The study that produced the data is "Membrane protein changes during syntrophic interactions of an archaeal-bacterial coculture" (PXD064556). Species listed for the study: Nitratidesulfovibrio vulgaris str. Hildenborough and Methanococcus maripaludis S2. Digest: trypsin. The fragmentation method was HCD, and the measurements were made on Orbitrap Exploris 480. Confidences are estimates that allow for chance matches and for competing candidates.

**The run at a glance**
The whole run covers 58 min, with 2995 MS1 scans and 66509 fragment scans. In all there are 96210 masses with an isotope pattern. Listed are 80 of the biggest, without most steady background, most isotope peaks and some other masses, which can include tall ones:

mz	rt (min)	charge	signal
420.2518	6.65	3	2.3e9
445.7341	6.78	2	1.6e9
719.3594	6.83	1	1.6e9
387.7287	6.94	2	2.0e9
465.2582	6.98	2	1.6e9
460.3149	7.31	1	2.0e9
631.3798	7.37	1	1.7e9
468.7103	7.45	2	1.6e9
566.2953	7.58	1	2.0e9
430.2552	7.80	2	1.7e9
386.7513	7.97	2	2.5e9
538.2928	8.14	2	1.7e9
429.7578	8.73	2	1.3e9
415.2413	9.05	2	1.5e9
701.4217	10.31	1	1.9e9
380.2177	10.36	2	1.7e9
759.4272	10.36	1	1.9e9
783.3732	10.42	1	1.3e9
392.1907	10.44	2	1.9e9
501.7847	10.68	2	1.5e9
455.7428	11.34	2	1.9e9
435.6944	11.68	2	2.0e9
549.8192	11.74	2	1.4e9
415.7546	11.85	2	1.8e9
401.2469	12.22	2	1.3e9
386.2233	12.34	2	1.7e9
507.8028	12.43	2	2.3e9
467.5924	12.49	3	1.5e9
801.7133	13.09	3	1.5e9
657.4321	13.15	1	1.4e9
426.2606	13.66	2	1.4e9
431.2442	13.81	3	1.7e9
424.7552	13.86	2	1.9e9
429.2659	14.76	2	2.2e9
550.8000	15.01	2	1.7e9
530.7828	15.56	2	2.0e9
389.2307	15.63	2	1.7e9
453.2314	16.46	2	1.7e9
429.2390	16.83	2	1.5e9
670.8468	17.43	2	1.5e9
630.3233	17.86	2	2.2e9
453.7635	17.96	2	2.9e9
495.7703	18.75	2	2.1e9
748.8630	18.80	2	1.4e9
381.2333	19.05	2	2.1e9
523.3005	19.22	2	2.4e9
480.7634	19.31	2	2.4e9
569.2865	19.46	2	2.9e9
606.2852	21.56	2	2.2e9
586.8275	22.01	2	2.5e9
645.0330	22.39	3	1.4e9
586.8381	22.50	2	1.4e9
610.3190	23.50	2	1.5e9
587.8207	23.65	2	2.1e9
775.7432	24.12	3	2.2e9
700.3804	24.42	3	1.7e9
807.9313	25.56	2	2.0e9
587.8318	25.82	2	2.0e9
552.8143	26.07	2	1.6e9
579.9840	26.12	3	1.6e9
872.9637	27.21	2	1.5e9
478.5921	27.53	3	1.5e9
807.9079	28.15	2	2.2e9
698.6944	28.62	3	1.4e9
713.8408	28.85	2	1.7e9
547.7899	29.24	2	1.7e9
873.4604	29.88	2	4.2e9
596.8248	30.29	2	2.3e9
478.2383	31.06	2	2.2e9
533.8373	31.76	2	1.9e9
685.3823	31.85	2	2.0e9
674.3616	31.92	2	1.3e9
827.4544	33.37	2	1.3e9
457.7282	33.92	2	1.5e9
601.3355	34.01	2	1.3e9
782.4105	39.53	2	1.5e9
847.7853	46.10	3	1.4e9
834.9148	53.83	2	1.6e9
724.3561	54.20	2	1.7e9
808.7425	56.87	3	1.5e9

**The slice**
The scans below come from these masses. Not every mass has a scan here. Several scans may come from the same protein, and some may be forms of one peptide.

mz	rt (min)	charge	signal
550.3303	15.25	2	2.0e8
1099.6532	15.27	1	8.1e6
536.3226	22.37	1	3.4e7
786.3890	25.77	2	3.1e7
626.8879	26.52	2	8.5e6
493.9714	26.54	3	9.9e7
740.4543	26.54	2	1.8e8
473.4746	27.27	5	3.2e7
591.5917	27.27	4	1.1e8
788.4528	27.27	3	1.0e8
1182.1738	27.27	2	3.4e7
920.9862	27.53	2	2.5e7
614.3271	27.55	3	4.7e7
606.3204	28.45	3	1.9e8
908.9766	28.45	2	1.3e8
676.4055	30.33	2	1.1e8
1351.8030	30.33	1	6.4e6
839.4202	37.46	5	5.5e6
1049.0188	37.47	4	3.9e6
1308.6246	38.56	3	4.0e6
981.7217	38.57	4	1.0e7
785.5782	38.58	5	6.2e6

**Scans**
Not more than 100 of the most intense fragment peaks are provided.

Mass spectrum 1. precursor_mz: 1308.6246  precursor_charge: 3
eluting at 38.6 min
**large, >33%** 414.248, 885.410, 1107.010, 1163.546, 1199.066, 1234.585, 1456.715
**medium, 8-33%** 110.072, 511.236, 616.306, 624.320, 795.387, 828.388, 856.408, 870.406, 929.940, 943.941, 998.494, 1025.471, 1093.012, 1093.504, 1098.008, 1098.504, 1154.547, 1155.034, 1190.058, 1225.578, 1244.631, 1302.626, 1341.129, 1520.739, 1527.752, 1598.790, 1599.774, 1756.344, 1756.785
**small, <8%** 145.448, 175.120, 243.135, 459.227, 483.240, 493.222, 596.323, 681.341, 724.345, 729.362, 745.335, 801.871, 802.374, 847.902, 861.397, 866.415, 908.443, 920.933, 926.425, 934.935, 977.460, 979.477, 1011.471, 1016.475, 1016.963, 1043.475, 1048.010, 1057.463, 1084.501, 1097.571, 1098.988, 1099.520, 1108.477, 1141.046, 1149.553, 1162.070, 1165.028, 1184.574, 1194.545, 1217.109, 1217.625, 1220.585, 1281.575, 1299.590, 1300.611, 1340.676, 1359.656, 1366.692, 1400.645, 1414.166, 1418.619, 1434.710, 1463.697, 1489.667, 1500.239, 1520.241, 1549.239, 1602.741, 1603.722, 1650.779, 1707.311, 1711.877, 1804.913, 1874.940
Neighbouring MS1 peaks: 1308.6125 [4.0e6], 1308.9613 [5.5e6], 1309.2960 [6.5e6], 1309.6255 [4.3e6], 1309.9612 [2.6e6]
Call: ELMHLGNMMHSHALHFYYLAAPDFVLGPDSDPAAR
Estimated probability: 98%
Source protein: F420-non-reducing hydrogenase subunit alpha (vhuA, Q6LWL5, Methanococcus maripaludis)
Peaks accounted for:
immonium H: 110.072
y(1): 175.120
b(2): 243.135
y(4): 414.248
int(PDFV): 459.227
a(4): 483.240
b(4)-H2O: 493.222
b(4): 511.236
a(5): 596.323
y(6): 616.306
b(5): 624.320
b(6): 681.341
b(13)(2+): 745.335
b(7): 795.387
b(14)(2+): 801.871
b(14)(2+) 13C: 802.374
y(8): 828.388
b(15)-H2O(2+): 861.397
b(15)(2+): 870.406
y(9): 885.410
b(8): 926.425
b(16)-H2O(2+): 934.935
b(16)(2+): 943.941
y(10): 998.494
b(17)-H2O(2+): 1016.475
b(17)-NH3(2+): 1016.963
b(17)(2+): 1025.471
b(9): 1057.463
y(11): 1097.571
b(18)-H2O(2+): 1098.008
b(18)-H2O(2+) 13C: 1098.504
b(18)(2+): 1107.010
b(19)-H2O(2+): 1154.547
b(19)-NH3(2+): 1155.034
b(19)(2+): 1163.546
b(20)-H2O(2+): 1190.058
b(20)(2+): 1199.066
b(21)-H2O(2+): 1225.578
b(21)(2+): 1234.585
y(12): 1244.631
b(11): 1281.575
parent-H2O(3+): 1302.626
y(13): 1359.656
b(24)(2+): 1414.166
b(12): 1418.619
y(14): 1456.715
b(25)(2+): 1463.697
b(13): 1489.667
b(26)(2+): 1520.241
b(26)(2+) 13C: 1520.739
y(15): 1527.752
y(16): 1598.790
b(14): 1602.741
y(30)(2+): 1650.779
y(31)(2+): 1707.311
y(17): 1711.877
y(18): 1874.940

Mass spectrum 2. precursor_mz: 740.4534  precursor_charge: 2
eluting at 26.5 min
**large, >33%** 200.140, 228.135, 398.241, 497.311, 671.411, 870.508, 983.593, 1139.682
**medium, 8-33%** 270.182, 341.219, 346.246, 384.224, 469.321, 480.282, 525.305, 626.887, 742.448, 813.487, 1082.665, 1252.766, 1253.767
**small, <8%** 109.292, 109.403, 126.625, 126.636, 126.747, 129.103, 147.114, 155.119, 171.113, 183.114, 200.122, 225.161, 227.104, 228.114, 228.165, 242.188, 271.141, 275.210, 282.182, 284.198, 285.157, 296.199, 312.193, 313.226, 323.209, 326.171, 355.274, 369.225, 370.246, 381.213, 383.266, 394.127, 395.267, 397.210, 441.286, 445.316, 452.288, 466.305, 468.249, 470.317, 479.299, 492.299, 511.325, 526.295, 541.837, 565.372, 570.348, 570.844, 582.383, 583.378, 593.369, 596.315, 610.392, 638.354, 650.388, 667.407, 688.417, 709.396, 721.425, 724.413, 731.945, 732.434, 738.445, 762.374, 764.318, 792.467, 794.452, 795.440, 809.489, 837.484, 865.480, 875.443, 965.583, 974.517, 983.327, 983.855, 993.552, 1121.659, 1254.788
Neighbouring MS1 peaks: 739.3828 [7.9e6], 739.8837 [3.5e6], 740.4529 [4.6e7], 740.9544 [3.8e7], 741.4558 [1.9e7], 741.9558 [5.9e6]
Call: NIIGVIGAAPEVAKK
Estimated probability: 99%
Source protein: F420-non-reducing hydrogenase subunit alpha (vhuA, Q6LWL5, Methanococcus maripaludis)
Peaks accounted for:
y(1)-H2O: 129.103
y(1): 147.114
int(IG): 171.113
a(2): 200.140
int(PE): 227.104
b(2): 228.135
int(IGV): 270.182
y(2): 275.210
int(IIG): 284.198
a(3): 313.226
b(3)-H2O: 323.209
int(PEV): 326.171
b(3): 341.219
y(3): 346.246
a(4): 370.246
b(4)-NH3: 381.213
int(IIGV): 383.266
int(APEV): 397.210
b(4): 398.241
y(4): 445.316
b(5)-H2O: 479.299
b(5)-NH3: 480.282
y(10)(2+): 492.299
b(5): 497.311
int(PEVAK): 525.305
y(11)(2+): 541.837
y(12)(2+): 570.348
b(6)-NH3: 593.369
b(6): 610.392
y(13)(2+): 626.887
b(7)-NH3: 650.388
y(6): 671.411
b(8)-NH3: 721.425
parent-NH3(2+): 731.945
y(7): 742.448
b(9)-NH3: 792.467
b(9): 809.489
y(8): 813.487
y(9): 870.508
y(10)-H2O: 965.583
y(10): 983.593
y(11): 1082.665
y(12): 1139.682
y(13): 1252.766
y(13) 13C: 1253.767

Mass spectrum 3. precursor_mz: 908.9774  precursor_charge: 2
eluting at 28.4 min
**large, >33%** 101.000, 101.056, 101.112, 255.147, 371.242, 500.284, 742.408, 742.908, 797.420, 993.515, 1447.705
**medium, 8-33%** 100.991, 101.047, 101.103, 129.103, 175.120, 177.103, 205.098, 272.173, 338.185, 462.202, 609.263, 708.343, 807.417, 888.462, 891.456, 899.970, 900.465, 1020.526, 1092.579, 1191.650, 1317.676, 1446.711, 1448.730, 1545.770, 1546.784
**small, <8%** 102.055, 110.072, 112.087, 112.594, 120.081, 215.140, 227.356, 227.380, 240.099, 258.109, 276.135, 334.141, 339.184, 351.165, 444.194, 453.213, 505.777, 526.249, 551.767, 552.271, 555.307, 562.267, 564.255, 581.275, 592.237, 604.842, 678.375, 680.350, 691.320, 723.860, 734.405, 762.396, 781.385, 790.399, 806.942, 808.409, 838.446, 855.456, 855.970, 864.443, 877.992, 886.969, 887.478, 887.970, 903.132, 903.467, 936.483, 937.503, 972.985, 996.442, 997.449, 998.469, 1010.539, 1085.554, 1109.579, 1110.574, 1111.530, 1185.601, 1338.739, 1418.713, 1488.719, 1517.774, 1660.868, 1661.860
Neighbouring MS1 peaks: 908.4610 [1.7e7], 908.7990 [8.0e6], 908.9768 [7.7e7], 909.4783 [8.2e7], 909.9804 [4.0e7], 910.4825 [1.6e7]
Call: GFEQFVVGRPAEEVPR
Estimated probability: 99%
Source protein: F420-non-reducing hydrogenase subunit alpha (vhuA, Q6LWL5, Methanococcus maripaludis)
Peaks accounted for:
immonium E: 102.055
immonium R-NH3: 112.087
immonium F: 120.081
y(1): 175.120
a(2): 177.103
b(2): 205.098
int(EQ-H2O): 240.099
y(2)-NH3: 255.147
int(EQ): 258.109
y(2): 272.173
int(QF): 276.135
b(3): 334.141
y(3): 371.242
b(4)-H2O: 444.194
b(4): 462.202
y(4): 500.284
y(9)(2+): 505.777
y(10)(2+): 555.307
a(5): 581.275
b(5)-NH3: 592.237
y(11)(2+): 604.842
b(5): 609.263
y(12)(2+): 678.375
b(6)-NH3: 691.320
b(6): 708.343
b(13)(2+): 723.860
y(13)(2+): 742.408
y(13)(2+) 13C: 742.908
y(7): 797.420
y(14)(2+): 806.942
b(7): 807.417
parent-H2O(2+): 899.970
parent-NH3(2+): 900.465
y(8)-NH3: 936.483
y(9)-NH3: 993.515
y(9): 1010.539
b(9): 1020.526
y(10)-NH3: 1092.579
y(11)-NH3: 1191.650
b(12): 1317.676
y(12)-NH3: 1338.739
a(13): 1418.713
b(13): 1446.711
b(13) 13C: 1447.705
a(14): 1517.774
b(14): 1545.770
b(14) 13C: 1546.784

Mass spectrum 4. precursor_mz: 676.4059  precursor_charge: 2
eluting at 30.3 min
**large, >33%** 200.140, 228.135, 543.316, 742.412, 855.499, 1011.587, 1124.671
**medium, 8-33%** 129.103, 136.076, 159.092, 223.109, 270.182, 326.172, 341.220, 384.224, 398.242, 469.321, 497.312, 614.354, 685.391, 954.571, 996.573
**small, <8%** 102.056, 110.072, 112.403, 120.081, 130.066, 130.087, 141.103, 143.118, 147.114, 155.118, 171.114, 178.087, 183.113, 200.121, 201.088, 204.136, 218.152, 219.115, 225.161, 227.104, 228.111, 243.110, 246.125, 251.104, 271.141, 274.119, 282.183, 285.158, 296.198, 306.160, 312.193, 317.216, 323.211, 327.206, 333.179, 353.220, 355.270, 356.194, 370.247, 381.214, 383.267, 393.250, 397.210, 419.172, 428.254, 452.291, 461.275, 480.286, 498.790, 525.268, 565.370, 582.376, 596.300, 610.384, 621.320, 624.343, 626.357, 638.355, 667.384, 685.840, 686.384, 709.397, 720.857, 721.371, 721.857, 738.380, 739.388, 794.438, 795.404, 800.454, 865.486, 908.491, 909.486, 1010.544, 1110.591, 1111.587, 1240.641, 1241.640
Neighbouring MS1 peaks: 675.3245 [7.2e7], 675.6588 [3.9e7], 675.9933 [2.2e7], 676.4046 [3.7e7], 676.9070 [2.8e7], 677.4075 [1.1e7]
Against scan 2, this peptide measures about 128.10 Da lighter. Recurring here: that scan's b(2), b(3), b(4), b(5) and y(1). Moved by the same mass: that scan's y(3) to 218.152 (y(2) here), y(4) to 317.216 (y(3) here), y(6) to 543.316 (y(5) here), y(7) to 614.354 (y(6) here), y(8) to 685.391 (y(7) here).
Call: NIIGVIGAAPEVAK
Estimated probability: 99%
Source protein: F420-non-reducing hydrogenase subunit alpha (vhuA, Q6LWL5, Methanococcus maripaludis)
Peaks accounted for:
immonium E: 102.056
y(1)-H2O: 129.103
y(1)-NH3: 130.087
int(IG-CO): 143.118
y(1): 147.114
int(IG): 171.114
a(2): 200.140
y(2): 218.152
int(PE): 227.104
b(2): 228.135
int(IGV): 270.182
y(3): 317.216
b(3)-H2O: 323.211
int(PEV): 326.172
int(GVIG): 327.206
b(3): 341.220
a(4): 370.247
b(4)-NH3: 381.214
int(IIGV): 383.267
int(APEV): 397.210
b(4): 398.242
y(9)(2+): 428.254
b(5)-NH3: 480.286
b(5): 497.312
y(5): 543.316
y(6): 614.354
y(7): 685.391
y(8): 742.412
y(9): 855.499
y(10): 954.571
y(11): 1011.587
y(12): 1124.671
Another precursor seems to contribute: YSWFAEETTGLNYKEGK/3 at m/z 674.99, with y(2) 204.136, b(2) 251.104, y(3) 333.179, y(4) 461.275, y(6) 738.380, y(8) 908.491, y(10) 1110.591

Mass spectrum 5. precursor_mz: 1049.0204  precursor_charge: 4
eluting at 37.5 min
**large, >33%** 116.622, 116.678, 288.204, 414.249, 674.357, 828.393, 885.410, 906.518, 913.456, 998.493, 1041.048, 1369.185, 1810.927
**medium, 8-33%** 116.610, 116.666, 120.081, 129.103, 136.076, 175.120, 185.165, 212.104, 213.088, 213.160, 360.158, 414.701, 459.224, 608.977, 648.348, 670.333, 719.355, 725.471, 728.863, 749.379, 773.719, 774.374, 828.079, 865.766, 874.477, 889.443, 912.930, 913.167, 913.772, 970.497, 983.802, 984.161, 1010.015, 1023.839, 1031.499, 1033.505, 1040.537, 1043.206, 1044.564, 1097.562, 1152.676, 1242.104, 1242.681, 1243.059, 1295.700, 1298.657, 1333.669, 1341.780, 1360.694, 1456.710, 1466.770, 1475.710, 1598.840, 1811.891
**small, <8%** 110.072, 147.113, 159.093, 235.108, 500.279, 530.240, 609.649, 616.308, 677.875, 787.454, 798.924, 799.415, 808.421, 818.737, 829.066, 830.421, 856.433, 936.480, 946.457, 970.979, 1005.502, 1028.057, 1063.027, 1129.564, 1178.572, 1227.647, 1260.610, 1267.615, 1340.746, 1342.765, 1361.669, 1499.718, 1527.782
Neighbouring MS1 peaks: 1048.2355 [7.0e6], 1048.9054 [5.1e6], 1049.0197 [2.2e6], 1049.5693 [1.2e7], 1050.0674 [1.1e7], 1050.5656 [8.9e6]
Compared with scan 1, the neutral mass is about 269.20 Da heavier. Shared peaks include that scan's y(4), y(6), y(8), y(9), y(10), y(11), y(14) and y(15). Moved by the same mass, divided by the ion's charge: scan 1's b(14)(2+) to 936.480 (b(16)(2+) here), b(20)(2+) to 1333.669 (b(22)(2+) here), b(21)(2+) to 1369.185 (b(23)(2+) here).
Call: LRELMHLGNMMHSHALHFYYLAAPDFVLGPDSDPAAR
Estimated probability: 90%
Source protein: F420-non-reducing hydrogenase subunit alpha (vhuA, Q6LWL5, Methanococcus maripaludis)
Peaks accounted for:
immonium H: 110.072
immonium F: 120.081
immonium Y: 136.076
y(1): 175.120
int(PDF): 360.158
y(4): 414.249
y(8)(2+): 414.701
int(PDFV): 459.224
y(6): 616.308
b(17)(3+): 670.333
b(18)(3+): 719.355
y(14)(2+): 728.863
b(19)(3+): 773.719
b(20)(3+): 828.079
y(8): 828.393
y(17)(2+): 856.433
b(21)(3+): 865.766
y(9): 885.410
b(22)(3+): 889.443
b(16)(2+): 936.480
b(25)(3+): 983.802
y(10): 998.493
y(11): 1097.562
b(10)-NH3: 1178.572
b(33)(3+): 1260.610
b(22)(2+): 1333.669
b(23)(2+): 1369.185
y(14): 1456.710
y(27)(2+): 1499.718
y(15): 1527.782

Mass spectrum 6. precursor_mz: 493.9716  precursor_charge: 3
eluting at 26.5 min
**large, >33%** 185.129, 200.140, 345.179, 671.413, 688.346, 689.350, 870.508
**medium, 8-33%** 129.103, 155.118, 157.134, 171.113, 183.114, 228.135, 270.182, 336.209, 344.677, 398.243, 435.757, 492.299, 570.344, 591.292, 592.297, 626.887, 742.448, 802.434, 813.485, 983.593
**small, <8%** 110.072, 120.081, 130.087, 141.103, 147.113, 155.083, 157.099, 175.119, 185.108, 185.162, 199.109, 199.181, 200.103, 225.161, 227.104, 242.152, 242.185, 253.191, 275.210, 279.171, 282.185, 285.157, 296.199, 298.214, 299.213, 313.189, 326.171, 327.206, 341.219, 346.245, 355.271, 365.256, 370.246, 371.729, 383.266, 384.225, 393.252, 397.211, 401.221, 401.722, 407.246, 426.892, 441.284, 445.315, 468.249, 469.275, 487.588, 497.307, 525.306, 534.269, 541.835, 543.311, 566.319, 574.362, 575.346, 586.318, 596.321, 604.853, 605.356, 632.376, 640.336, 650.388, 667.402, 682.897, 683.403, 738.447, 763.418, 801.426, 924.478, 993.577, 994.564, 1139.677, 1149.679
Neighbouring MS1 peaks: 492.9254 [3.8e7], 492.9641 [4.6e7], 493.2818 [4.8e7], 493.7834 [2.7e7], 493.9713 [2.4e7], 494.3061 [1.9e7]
Same neutral mass as scan 2, at another charge and at about the same time. The peaks in common include that scan's y(8), y(9), y(10), y(10)(2+), y(11)(2+), y(12), y(12)(2+) and y(13)(2+).
Call: NIIGVIGAAPEVAKK
Estimated probability: 99%
Source protein: F420-non-reducing hydrogenase subunit alpha (vhuA, Q6LWL5, Methanococcus maripaludis)
Peaks accounted for:
y(1)-H2O: 129.103
y(1)-NH3: 130.087
y(1): 147.113
int(GV): 157.099
int(IG): 171.113
int(PE-CO): 199.109
int(GAA): 200.103
a(2): 200.140
int(PE): 227.104
b(2): 228.135
int(IGA): 242.152
int(IGV): 270.182
y(2): 275.210
y(5)-NH3(2+): 279.171
int(IGAA): 313.189
int(PEV): 326.171
y(6)-H2O(2+): 327.206
y(6)(2+): 336.209
b(3): 341.219
y(3): 346.245
a(4): 370.246
y(7)(2+): 371.729
int(IIGV): 383.266
int(APEV): 397.211
b(4): 398.243
y(8)(2+): 407.246
y(9)(2+): 435.757
y(4): 445.315
y(10)(2+): 492.299
b(5): 497.307
int(PEVAK): 525.306
y(11)(2+): 541.835
y(12)(2+): 570.344
y(5): 574.362
y(13)(2+): 626.887
b(7)-NH3: 650.388
y(6): 671.413
b(8): 738.447
y(7): 742.448
y(8): 813.485
y(9): 870.508
y(10): 983.593
y(12): 1139.677
Another precursor seems to contribute: ALLPGMVER/2 at m/z 493.28, with y(1) 175.119, b(2) 185.129, b(3) 298.214, y(4) 534.269, y(5) 591.292, y(6) 688.346, y(7) 801.426

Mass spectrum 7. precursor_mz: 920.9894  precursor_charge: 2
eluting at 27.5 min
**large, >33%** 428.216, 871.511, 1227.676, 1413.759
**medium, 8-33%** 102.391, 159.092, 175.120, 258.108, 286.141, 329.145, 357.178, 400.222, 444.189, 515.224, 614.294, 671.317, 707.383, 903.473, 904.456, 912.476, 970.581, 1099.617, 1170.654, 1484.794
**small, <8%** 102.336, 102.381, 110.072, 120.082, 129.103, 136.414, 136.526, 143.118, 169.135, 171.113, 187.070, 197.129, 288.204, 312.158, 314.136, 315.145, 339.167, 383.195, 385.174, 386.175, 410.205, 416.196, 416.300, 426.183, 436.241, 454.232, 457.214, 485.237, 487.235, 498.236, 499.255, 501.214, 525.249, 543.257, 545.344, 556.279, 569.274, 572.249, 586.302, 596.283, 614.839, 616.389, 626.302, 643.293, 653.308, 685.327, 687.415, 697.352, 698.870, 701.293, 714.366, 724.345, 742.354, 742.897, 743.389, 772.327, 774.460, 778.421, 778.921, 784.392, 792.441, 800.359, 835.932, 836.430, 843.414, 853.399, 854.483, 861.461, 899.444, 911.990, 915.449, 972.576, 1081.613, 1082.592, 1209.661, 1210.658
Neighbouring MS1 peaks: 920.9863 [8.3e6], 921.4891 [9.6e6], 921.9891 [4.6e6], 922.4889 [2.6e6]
Call: AVDAAWGAEVPSAAEKLR
Estimated probability: 99%
Source protein: F420-non-reducing hydrogenase subunit alpha (vhuA, Q6LWL5, Methanococcus maripaludis)
Peaks accounted for:
a(2): 143.118
immonium W: 159.092
int(VP-CO): 169.135
b(2): 171.113
y(1): 175.120
int(DA): 187.070
int(VP): 197.129
int(DAA): 258.108
b(3): 286.141
y(2): 288.204
int(AWG): 315.145
b(4)-H2O: 339.167
b(4): 357.178
a(5): 400.222
b(5)-H2O: 410.205
y(3): 416.300
b(5): 428.216
int(DAAW): 444.189
y(4): 545.344
a(6): 586.302
b(6)-H2O: 596.283
b(6): 614.294
y(5): 616.389
b(7)-H2O: 653.308
b(7): 671.317
y(6): 687.415
y(13)-NH3(2+): 698.870
y(13)(2+): 707.383
a(8): 714.366
b(8)-H2O: 724.345
b(8): 742.354
y(14)(2+): 742.897
y(7): 774.460
y(15)(2+): 778.421
y(15)(2+) 13C: 778.921
y(16)(2+): 835.932
y(16)(2+) 13C: 836.430
b(9)-H2O: 853.399
y(8)-NH3: 854.483
y(8): 871.511
parent-H2O(2+): 911.990
parent-NH3(2+): 912.476
y(9): 970.581
y(10)-H2O: 1081.613
y(10)-NH3: 1082.592
y(10): 1099.617
y(11): 1170.654
y(12)-H2O: 1209.661
y(12)-NH3: 1210.658
y(12): 1227.676
y(13): 1413.759
y(14): 1484.794

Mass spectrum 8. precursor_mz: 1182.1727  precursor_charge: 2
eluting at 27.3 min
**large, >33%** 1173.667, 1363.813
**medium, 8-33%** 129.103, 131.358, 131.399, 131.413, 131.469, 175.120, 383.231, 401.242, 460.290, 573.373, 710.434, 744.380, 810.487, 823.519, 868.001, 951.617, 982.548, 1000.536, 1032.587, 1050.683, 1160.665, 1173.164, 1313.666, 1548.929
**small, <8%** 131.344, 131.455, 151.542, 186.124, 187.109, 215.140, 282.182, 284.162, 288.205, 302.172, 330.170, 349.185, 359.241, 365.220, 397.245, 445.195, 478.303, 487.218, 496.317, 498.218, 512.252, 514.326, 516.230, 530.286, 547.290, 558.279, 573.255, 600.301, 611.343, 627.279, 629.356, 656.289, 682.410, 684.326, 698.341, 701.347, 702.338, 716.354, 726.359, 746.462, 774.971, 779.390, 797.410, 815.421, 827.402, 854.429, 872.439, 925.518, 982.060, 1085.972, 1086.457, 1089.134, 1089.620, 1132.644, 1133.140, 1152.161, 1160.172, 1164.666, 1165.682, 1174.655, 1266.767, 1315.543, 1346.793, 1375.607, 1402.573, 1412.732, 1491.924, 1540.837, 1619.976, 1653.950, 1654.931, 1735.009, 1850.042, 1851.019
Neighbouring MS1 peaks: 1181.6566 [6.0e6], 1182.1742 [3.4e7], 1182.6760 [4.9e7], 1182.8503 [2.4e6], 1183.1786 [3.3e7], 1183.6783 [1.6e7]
Call: VSITLDDAGKPTDVKLHITALR
Estimated probability: 99%
Source protein: F420-non-reducing hydrogenase subunit alpha (vhuA, Q6LWL5, Methanococcus maripaludis)
Peaks accounted for:
y(1): 175.120
int(GK): 186.124
b(2): 187.109
int(IT): 215.140
b(3)-H2O: 282.182
int(SIT-H2O): 284.162
y(2): 288.205
int(SIT): 302.172
int(TLD): 330.170
y(3): 359.241
b(4)-H2O: 383.231
b(4): 401.242
int(TLDD): 445.195
y(4): 460.290
b(5)-H2O: 496.317
b(5): 514.326
y(5): 573.373
b(6)-H2O: 611.343
b(6): 629.356
y(12)(2+): 682.410
y(6): 710.434
b(7): 744.380
y(13)(2+): 746.462
y(14)(2+): 774.971
b(8)-H2O: 797.410
y(15)(2+): 810.487
b(8): 815.421
y(7): 823.519
b(9)-H2O: 854.429
y(16)(2+): 868.001
b(9): 872.439
y(17)(2+): 925.518
y(8): 951.617
y(18)(2+): 982.060
b(10): 1000.536
y(19)(2+): 1032.587
y(9): 1050.683
y(20)(2+): 1089.134
y(21)(2+): 1132.644
y(21)(2+) 13C: 1133.140
parent-H2O(2+): 1173.164
parent-NH3(2+): 1173.667
y(11): 1266.767
b(13): 1313.666
y(12)-NH3: 1346.793
y(12): 1363.813
b(14): 1412.732
y(13): 1491.924
b(15): 1540.837
y(14): 1548.929
y(15): 1619.976
y(16): 1735.009
y(17): 1850.042

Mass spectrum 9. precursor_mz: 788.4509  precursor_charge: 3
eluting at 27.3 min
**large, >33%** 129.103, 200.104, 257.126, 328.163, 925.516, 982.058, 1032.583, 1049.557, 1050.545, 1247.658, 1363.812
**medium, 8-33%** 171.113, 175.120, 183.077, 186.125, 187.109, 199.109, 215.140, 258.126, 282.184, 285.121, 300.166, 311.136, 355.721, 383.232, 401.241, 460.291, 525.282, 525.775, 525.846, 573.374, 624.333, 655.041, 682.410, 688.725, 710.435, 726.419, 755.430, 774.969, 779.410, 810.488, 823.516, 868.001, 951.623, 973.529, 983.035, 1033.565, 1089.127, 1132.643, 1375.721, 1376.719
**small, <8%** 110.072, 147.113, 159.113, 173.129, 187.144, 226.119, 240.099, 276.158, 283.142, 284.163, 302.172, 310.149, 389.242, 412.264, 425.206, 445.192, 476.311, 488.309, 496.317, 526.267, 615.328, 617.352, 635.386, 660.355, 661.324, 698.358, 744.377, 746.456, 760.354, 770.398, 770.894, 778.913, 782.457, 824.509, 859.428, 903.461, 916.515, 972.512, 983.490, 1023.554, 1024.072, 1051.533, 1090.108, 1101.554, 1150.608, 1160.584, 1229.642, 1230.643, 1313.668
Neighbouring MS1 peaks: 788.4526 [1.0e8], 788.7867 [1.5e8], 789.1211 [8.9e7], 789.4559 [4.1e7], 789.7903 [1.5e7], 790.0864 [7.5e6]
Same neutral mass as scan 8, at another charge and at about the same time. The peaks in common include that scan's y(14)(2+), y(15)(2+), y(16)(2+), y(17)(2+), y(18)(2+), y(19)(2+), y(20)(2+) and y(21)(2+).
Call: VSITLDDAGKPTDVKLHITALR
Estimated probability: 99%
Source protein: F420-non-reducing hydrogenase subunit alpha (vhuA, Q6LWL5, Methanococcus maripaludis)
Peaks accounted for:
immonium H: 110.072
a(2): 159.113
y(1): 175.120
b(2): 187.109
b(3)-H2O: 282.184
int(SIT-H2O): 284.163
int(SIT): 302.172
y(6)(2+): 355.721
b(4)-H2O: 383.232
b(4): 401.241
y(7)(2+): 412.264
int(TLDD): 445.192
y(4): 460.291
y(8)(2+): 476.311
b(5)-H2O: 496.317
y(9)(2+): 525.846
y(5): 573.374
y(12)(2+): 682.410
y(19)(3+): 688.725
b(14)-NH3(2+): 698.358
y(6): 710.435
y(20)(3+): 726.419
b(7): 744.377
y(13)(2+): 746.456
y(21)(3+): 755.430
y(14)(2+): 774.969
y(15)(2+): 810.488
y(7): 823.516
y(16)(2+): 868.001
y(17)-H2O(2+): 916.515
y(17)(2+): 925.516
y(8): 951.623
y(18)(2+): 982.058
y(19)-NH3(2+): 1024.072
y(19)(2+): 1032.583
y(20)(2+): 1089.127
y(21)(2+): 1132.643
b(13): 1313.668
y(12): 1363.812

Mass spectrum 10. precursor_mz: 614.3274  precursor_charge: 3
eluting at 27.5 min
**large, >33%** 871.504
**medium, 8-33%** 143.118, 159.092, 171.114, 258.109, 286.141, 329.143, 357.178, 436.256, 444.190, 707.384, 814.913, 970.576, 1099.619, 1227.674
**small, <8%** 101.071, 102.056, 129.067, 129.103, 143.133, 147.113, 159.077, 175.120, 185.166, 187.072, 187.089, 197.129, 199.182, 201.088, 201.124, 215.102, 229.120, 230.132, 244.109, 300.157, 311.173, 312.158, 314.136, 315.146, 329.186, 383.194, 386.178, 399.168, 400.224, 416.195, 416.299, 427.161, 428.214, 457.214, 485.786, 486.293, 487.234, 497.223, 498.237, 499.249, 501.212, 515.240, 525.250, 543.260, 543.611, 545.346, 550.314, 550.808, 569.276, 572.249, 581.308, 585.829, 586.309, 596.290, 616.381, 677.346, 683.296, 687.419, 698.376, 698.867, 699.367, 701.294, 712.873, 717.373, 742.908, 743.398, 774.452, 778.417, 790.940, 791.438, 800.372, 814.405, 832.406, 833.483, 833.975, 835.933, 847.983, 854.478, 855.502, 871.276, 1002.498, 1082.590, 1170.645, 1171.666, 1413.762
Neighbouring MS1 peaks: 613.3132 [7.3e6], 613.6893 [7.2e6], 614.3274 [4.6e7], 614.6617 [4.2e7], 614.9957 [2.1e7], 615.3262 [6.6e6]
The same neutral mass as scan 7, in a different charge state and at about the same time. Recurring here: scan 7's y(10), y(11), y(12), y(13), y(13)(2+), y(14)(2+), y(15)(2+) and y(16)(2+).
Call: AVDAAWGAEVPSAAEKLR
Estimated probability: 99%
Source protein: F420-non-reducing hydrogenase subunit alpha (vhuA, Q6LWL5, Methanococcus maripaludis)
Peaks accounted for:
int(GA-CO): 101.071
immonium E: 102.056
int(GA): 129.067
a(2): 143.118
int(SA): 159.077
immonium W: 159.092
b(2): 171.114
y(1): 175.120
int(DA): 187.072
int(VP): 197.129
int(AE): 201.088
int(EV-CO): 201.124
int(VD): 215.102
int(EV): 229.120
int(WG): 244.109
int(DAA): 258.109
b(3): 286.141
int(AEV): 300.157
int(AWG): 315.146
a(4): 329.186
b(4): 357.178
a(5): 400.224
y(3): 416.299
b(5): 428.214
y(8)(2+): 436.256
int(DAAW): 444.190
y(9)(2+): 485.786
y(4): 545.346
y(10)(2+): 550.314
y(11)(2+): 585.829
b(6)-H2O: 596.290
y(5): 616.381
y(6): 687.419
y(13)-H2O(2+): 698.376
y(13)-NH3(2+): 698.867
y(13)-NH3(2+) 13C: 699.367
y(13)(2+): 707.384
y(14)(2+): 742.908
y(7): 774.452
y(15)(2+): 778.417
y(16)(2+): 835.933
y(8)-NH3: 854.478
y(8): 871.504
y(9): 970.576
y(10)-NH3: 1082.590
y(10): 1099.619
y(11): 1170.645
y(12): 1227.674
y(13): 1413.762

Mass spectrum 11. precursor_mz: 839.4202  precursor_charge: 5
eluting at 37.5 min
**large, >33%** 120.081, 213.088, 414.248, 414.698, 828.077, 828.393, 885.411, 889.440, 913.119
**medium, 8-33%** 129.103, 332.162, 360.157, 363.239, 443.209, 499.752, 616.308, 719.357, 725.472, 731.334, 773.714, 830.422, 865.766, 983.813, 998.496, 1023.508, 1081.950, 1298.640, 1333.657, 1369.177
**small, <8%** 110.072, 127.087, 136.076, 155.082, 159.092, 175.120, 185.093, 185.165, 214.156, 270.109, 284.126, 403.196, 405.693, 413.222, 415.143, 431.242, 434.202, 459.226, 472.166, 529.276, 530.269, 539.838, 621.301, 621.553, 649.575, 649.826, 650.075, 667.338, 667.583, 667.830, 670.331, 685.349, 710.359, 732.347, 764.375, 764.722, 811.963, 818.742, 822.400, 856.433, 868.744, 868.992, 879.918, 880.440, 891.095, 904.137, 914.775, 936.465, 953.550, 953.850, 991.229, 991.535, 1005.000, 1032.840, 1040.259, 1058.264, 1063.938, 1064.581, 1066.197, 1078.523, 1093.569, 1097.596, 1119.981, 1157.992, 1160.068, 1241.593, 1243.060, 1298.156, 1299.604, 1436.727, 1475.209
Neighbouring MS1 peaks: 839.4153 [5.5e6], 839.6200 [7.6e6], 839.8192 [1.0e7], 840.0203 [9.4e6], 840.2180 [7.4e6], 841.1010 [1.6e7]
The same neutral mass as scan 5, in a different charge state and at about the same time. The peaks in common include scan 5's y(1), y(4), y(6), y(8), y(8)(2+), y(9), y(10) and y(17)(2+).
Call: LRELMHLGNMMHSHALHFYYLAAPDFVLGPDSDPAAR
Estimated probability: 99%
Source protein: F420-non-reducing hydrogenase subunit alpha (vhuA, Q6LWL5, Methanococcus maripaludis)
Peaks accounted for:
immonium H: 110.072
immonium F: 120.081
b(2)-NH3(2+): 127.087
immonium Y: 136.076
int(GP): 155.082
y(1): 175.120
int(PD-CO): 185.093
int(PD): 213.088
int(GPD): 270.109
int(APD): 284.126
int(PDF): 360.157
y(8)-H2O(2+): 405.693
y(4): 414.248
y(8)(2+): 414.698
y(9)-H2O(2+): 434.202
y(9)(2+): 443.209
int(PDFV): 459.226
y(10)(2+): 499.752
y(5): 529.276
y(6): 616.308
b(17)(3+): 670.331
b(18)(3+): 719.357
y(7): 731.334
y(15)(2+): 764.375
b(19)(3+): 773.714
b(20)(3+): 828.077
y(8): 828.393
y(17)(2+): 856.433
b(21)(3+): 865.766
b(15)(2+): 879.918
y(9): 885.411
b(22)(3+): 889.440
b(23)(3+): 913.119
b(16)(2+): 936.465
b(25)(3+): 983.813
y(10): 998.496
b(17)(2+): 1005.000
b(26)(3+): 1032.840
b(9): 1064.581
b(18)(2+): 1078.523
b(19)(2+): 1160.068
b(20)(2+): 1241.593
b(21)(2+): 1298.156
b(22)(2+): 1333.657
b(23)(2+): 1369.177
b(25)(2+): 1475.209

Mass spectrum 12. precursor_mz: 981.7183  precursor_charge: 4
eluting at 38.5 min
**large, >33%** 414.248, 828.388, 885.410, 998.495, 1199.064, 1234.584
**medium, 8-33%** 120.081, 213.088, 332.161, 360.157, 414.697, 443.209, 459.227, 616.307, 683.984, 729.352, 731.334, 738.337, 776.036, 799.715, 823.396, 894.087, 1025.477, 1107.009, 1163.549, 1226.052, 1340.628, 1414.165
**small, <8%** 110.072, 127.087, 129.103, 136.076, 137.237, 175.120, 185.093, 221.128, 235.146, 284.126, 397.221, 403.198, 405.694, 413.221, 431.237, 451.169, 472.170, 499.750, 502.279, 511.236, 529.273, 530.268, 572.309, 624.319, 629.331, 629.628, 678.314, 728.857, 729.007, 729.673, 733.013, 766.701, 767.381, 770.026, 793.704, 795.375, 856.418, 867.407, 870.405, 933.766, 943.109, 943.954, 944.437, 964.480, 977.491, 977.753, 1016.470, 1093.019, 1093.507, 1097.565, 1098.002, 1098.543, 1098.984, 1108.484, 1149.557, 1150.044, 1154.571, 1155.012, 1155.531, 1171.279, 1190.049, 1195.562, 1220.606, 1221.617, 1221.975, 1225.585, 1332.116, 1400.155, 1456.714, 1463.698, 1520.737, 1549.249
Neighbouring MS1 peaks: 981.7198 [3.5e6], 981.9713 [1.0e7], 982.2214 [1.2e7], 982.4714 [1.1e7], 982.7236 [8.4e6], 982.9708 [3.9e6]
The same neutral mass as scan 1, in a different charge state and at about the same time. The peaks in common include scan 1's y(1), y(4), y(6), y(8), y(9), y(10), y(11) and y(14).
Call: ELMHLGNMMHSHALHFYYLAAPDFVLGPDSDPAAR
Estimated probability: 99%
Source protein: F420-non-reducing hydrogenase subunit alpha (vhuA, Q6LWL5, Methanococcus maripaludis)
Peaks accounted for:
immonium H: 110.072
immonium F: 120.081
immonium Y: 136.076
y(1): 175.120
int(PD-CO): 185.093
int(PD): 213.088
int(APD): 284.126
int(PDF): 360.157
y(4)-NH3: 397.221
y(8)-H2O(2+): 405.694
y(4): 414.248
y(8)(2+): 414.697
y(9)(2+): 443.209
int(PDFV): 459.227
y(10)(2+): 499.750
b(4): 511.236
y(5): 529.273
int(PDFVL): 572.309
y(6): 616.307
b(5): 624.319
int(PDFVLG): 629.331
b(16)(3+): 629.628
b(17)(3+): 683.984
y(14)(2+): 728.857
y(7): 731.334
b(18)(3+): 738.337
b(19)(3+): 776.036
b(20)(3+): 799.715
b(21)(3+): 823.396
y(8): 828.388
y(9)-H2O: 867.407
b(15)(2+): 870.405
y(9): 885.410
b(23)(3+): 894.087
b(24)(3+): 943.109
y(10): 998.495
b(17)-H2O(2+): 1016.470
b(17)(2+): 1025.477
y(11): 1097.565
b(18)-H2O(2+): 1098.002
b(18)(2+): 1107.009
b(19)(2+): 1163.549
b(20)-H2O(2+): 1190.049
b(20)(2+): 1199.064
b(21)-H2O(2+): 1225.585
b(21)(2+): 1234.584
b(23)-NH3(2+): 1332.116
b(23)(2+): 1340.628
b(24)(2+): 1414.165
y(14): 1456.714
b(25)(2+): 1463.698

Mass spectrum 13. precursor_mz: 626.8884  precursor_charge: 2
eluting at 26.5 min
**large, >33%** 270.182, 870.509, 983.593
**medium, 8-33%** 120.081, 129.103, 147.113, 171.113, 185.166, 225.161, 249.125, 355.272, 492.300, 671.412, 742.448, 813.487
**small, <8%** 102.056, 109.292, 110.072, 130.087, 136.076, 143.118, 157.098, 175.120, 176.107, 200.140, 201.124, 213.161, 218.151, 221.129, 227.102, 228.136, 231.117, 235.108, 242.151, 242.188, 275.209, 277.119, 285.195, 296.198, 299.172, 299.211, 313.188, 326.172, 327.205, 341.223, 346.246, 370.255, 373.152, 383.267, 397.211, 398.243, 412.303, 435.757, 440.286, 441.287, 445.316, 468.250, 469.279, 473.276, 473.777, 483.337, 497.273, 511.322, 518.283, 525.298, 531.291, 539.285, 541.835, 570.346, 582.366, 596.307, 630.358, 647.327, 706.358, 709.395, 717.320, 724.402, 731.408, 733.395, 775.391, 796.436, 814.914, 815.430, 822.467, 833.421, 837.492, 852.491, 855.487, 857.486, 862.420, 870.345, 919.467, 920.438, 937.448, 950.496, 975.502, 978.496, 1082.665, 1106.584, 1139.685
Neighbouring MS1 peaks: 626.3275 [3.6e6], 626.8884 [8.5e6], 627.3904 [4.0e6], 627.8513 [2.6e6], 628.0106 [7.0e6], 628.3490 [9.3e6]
Compared with scan 2, this peptide measures about 227.13 Da lighter. The two peak together, so the shorter may have broken off the longer in the ion source. The peaks in common include scan 2's y(8), y(9), y(10), y(10)(2+), y(11), y(11)(2+), y(12) and y(12)(2+). Shifted by that mass: scan 2's b(4) to 171.113 (b(2) here), b(5) to 270.182 (b(3) here), b(6) to 383.267 (b(4) here), b(9) to 582.366 (b(7) here).
Call: IGVIGAAPEVAKK
Estimated probability: 99%
Source protein: F420-non-reducing hydrogenase subunit alpha (vhuA, Q6LWL5, Methanococcus maripaludis)
Peaks accounted for:
immonium E: 102.056
y(1)-H2O: 129.103
y(1)-NH3: 130.087
a(2): 143.118
y(1): 147.113
int(GV): 157.098
b(2): 171.113
int(VI-CO): 185.166
int(AK): 200.140
int(VI): 213.161
int(PE): 227.102
int(IGA): 242.151
a(3): 242.188
b(3): 270.182
y(2): 275.209
int(VAK): 299.211
int(IGAA): 313.188
int(PEV): 326.172
y(6)-H2O(2+): 327.205
int(VIGA): 341.223
y(3): 346.246
a(4): 355.272
b(4): 383.267
int(APEV): 397.211
y(8)-H2O(2+): 398.243
y(9)(2+): 435.757
b(5): 440.286
y(4): 445.316
y(10)(2+): 492.300
b(6): 511.322
y(11)(2+): 541.835
y(12)(2+): 570.346
b(7): 582.366
y(6): 671.412
y(7): 742.448
y(8): 813.487
y(9)-H2O: 852.491
y(9): 870.509
y(10): 983.593
y(11): 1082.665
y(12): 1139.685

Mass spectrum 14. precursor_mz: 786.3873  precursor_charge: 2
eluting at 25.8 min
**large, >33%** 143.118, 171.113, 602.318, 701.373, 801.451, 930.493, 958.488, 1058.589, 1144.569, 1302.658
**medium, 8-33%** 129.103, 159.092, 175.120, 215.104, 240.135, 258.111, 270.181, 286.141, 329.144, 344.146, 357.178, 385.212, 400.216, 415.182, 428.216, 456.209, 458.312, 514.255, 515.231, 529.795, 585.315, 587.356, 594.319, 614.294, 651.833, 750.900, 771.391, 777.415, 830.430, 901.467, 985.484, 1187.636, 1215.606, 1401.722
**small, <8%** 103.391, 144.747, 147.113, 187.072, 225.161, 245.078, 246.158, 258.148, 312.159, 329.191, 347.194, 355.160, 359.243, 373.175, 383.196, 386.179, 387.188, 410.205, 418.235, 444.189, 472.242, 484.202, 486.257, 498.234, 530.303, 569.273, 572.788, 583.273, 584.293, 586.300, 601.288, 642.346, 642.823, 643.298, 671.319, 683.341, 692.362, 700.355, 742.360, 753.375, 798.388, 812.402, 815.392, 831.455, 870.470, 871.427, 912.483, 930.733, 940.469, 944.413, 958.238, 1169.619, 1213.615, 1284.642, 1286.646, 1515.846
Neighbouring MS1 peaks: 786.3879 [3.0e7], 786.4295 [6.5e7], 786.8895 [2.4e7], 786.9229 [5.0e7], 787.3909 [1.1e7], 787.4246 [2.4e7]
Compared with scan 10, the neutral mass is about 269.20 Da lighter. The peaks in common include that scan's b(2), b(3), b(4) and b(5). Moved by the same mass, divided by the ion's charge: that scan's y(8) to 602.318 (y(6) here), y(10) to 830.430 (y(8) here), y(12) to 958.488 (y(10) here), y(13) to 1144.569 (y(11) here), y(13)(2+) to 572.788 (y(11)(2+) here).
Call: AVDAAWGAEVPSAAEK
Estimated probability: 90%
Source protein: F420-non-reducing hydrogenase subunit alpha (vhuA, Q6LWL5, Methanococcus maripaludis)
Peaks accounted for:
y(1)-H2O: 129.103
a(2): 143.118
y(1): 147.113
immonium W: 159.092
b(2): 171.113
int(DA): 187.072
int(VD): 215.104
int(DAA): 258.111
a(3): 258.148
b(3): 286.141
y(3): 347.194
b(4): 357.178
y(4)-H2O: 400.216
b(5)-H2O: 410.205
y(4): 418.235
b(5): 428.216
int(DAAW): 444.189
int(PSAAE): 456.209
y(11)(2+): 572.788
a(6): 586.300
y(6): 602.318
b(6): 614.294
b(7): 671.319
b(8): 742.360
y(8): 830.430
y(9): 901.467
y(10)-H2O: 940.469
y(10): 958.488
y(11): 1144.569
y(12): 1215.606
y(13): 1286.646
Another precursor seems to contribute: AVVDEKEVDEVIAR/2 at m/z 786.43, with y(1) 175.120, y(2) 246.158, b(3) 270.181, y(3) 359.243, b(4) 385.212, y(4) 458.312, b(5) 514.255, y(5) 587.356, b(6) 642.346, b(7) 771.391, y(7) 801.451, y(8) 930.493, b(9) 985.484, y(9) 1058.589, y(10) 1187.636, y(11) 1302.658, y(12) 1401.722

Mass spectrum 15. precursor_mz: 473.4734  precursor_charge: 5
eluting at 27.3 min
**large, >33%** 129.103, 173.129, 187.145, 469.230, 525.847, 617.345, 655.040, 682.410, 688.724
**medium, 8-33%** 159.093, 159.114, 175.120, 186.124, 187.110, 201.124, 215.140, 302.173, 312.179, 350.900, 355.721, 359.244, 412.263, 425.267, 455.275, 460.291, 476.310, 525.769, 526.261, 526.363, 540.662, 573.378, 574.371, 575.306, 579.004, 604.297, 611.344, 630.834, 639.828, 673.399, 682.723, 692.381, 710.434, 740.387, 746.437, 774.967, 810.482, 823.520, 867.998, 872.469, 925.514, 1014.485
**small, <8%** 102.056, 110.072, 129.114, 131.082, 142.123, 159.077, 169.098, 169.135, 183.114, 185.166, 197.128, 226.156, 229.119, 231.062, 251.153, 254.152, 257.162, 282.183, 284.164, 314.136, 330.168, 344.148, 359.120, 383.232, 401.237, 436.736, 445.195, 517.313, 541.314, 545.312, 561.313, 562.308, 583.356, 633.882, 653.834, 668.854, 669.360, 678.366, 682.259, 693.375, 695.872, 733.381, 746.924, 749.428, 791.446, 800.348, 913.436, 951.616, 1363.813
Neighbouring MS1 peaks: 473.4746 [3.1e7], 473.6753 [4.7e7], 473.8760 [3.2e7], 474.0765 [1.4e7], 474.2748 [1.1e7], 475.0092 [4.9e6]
Same neutral mass as scan 8, at another charge and at about the same time. Shared peaks include scan 8's y(7), y(8), y(12), y(12)(2+), y(14)(2+), y(15)(2+), y(16)(2+) and y(17)(2+).
Call: VSITLDDAGKPTDVKLHITALR
Estimated probability: 99%
Source protein: F420-non-reducing hydrogenase subunit alpha (vhuA, Q6LWL5, Methanococcus maripaludis)
Peaks accounted for:
immonium H: 110.072
immonium R: 129.114
a(2): 159.114
b(2)-H2O: 169.098
int(SI-CO): 173.129
y(1): 175.120
int(SI-H2O): 183.114
int(GK): 186.124
b(2): 187.110
int(IT-CO): 187.145
int(IT-H2O): 197.128
int(SI): 201.124
int(IT): 215.140
int(KP): 226.156
int(LD): 229.119
int(DD): 231.062
int(LH): 251.153
int(AGK): 257.162
b(3)-H2O: 282.183
int(SIT-H2O): 284.164
int(SIT): 302.173
int(PTD): 314.136
int(TLD): 330.168
int(LDD): 344.148
y(9)(3+): 350.900
y(6)(2+): 355.721
int(DDAG): 359.120
y(3): 359.244
b(4)-H2O: 383.232
b(4): 401.237
y(7)(2+): 412.263
int(TLDD): 445.195
y(12)(3+): 455.275
y(4): 460.291
y(8)(2+): 476.310
y(9)(2+): 525.847
y(15)(3+): 540.662
y(5): 573.378
y(16)(3+): 579.004
y(10)(2+): 583.356
b(6)-H2O: 611.344
y(17)(3+): 617.345
y(11)(2+): 633.882
y(18)(3+): 655.040
y(12)-H2O(2+): 673.399
y(12)(2+): 682.410
y(19)(3+): 688.724
y(6): 710.434
y(14)(2+): 774.967
y(15)(2+): 810.482
y(7): 823.520
y(16)(2+): 867.998
y(17)(2+): 925.514
y(8): 951.616
y(12): 1363.813

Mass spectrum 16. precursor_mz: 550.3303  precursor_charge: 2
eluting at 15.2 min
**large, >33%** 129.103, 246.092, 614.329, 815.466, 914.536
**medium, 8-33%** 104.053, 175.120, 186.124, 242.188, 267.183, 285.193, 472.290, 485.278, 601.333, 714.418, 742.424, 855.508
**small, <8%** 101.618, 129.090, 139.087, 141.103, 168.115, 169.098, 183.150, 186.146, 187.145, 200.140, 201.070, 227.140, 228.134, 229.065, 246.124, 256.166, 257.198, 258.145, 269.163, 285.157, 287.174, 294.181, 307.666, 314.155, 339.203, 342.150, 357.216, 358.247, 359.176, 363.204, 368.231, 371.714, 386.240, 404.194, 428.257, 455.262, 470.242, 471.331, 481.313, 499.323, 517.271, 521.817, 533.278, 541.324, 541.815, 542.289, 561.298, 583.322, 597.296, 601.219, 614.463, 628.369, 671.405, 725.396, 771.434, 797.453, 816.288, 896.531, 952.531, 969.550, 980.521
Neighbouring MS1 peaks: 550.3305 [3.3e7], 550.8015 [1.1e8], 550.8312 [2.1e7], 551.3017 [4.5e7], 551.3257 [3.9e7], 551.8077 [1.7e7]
Call: GKVTIEPLSR
Estimated probability: 99%
Source protein: F420-non-reducing hydrogenase subunit alpha (vhuA, Q6LWL5, Methanococcus maripaludis)
Peaks accounted for:
b(2)-H2O: 168.115
b(2)-NH3: 169.098
y(1): 175.120
b(2): 186.124
a(3): 257.198
b(3)-H2O: 267.183
b(3): 285.193
a(4): 358.247
b(4)-H2O: 368.231
b(4): 386.240
y(4)-NH3: 455.262
a(5): 471.331
y(4): 472.290
b(5)-H2O: 481.313
b(5): 499.323
y(9)(2+): 521.817
parent-H2O(2+): 541.324
parent-NH3(2+): 541.815
y(5)-H2O: 583.322
y(5): 601.333
b(6): 628.369
y(6): 714.418
y(7)-H2O: 797.453
y(7): 815.466
y(8)-H2O: 896.531
y(8): 914.536
Another precursor seems to contribute: MNLKPLNDR/2 at m/z 550.80, with b(2) 246.092, b(3) 359.176, y(5) 614.329, y(6) 742.424, y(7) 855.508, y(8) 969.550

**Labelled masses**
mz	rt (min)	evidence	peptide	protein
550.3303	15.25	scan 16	GKVTIEPLSR	vhuA
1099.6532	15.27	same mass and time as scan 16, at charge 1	GKVTIEPLSR	vhuA
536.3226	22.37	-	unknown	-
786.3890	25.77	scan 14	AVDAAWGAEVPSAAEK	vhuA
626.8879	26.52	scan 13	IGVIGAAPEVAKK	vhuA
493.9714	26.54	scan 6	NIIGVIGAAPEVAKK	vhuA
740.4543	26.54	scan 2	NIIGVIGAAPEVAKK	vhuA
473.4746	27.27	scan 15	VSITLDDAGKPTDVKLHITALR	vhuA
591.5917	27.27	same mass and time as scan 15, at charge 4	VSITLDDAGKPTDVKLHITALR	vhuA
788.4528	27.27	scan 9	VSITLDDAGKPTDVKLHITALR	vhuA
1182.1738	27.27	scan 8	VSITLDDAGKPTDVKLHITALR	vhuA
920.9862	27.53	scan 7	AVDAAWGAEVPSAAEKLR	vhuA
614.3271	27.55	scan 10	AVDAAWGAEVPSAAEKLR	vhuA
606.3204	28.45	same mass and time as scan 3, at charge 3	GFEQFVVGRPAEEVPR	vhuA
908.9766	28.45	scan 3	GFEQFVVGRPAEEVPR	vhuA
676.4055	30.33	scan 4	NIIGVIGAAPEVAK	vhuA
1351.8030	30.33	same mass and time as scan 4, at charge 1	NIIGVIGAAPEVAK	vhuA
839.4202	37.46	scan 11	LRELMHLGNMMHSHALHFYYLAAPDFVLGPDSDPAAR	vhuA
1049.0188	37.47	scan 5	LRELMHLGNMMHSHALHFYYLAAPDFVLGPDSDPAAR	vhuA
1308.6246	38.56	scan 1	ELMHLGNMMHSHALHFYYLAAPDFVLGPDSDPAAR	vhuA
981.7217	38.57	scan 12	ELMHLGNMMHSHALHFYYLAAPDFVLGPDSDPAAR	vhuA
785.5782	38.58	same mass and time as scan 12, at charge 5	ELMHLGNMMHSHALHFYYLAAPDFVLGPDSDPAAR	vhuA

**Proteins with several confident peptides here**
- Scans 1, 2, 3, 4, 5, 6, 7, 8, 9, 10, 11, 12, 13, 14, 15 and 16: 10 peptides of F420-non-reducing hydrogenase subunit alpha (vhuA, Q6LWL5, Methanococcus maripaludis). These scans cover residues 2-11, 18-55 and 75-142 of its 418 residues.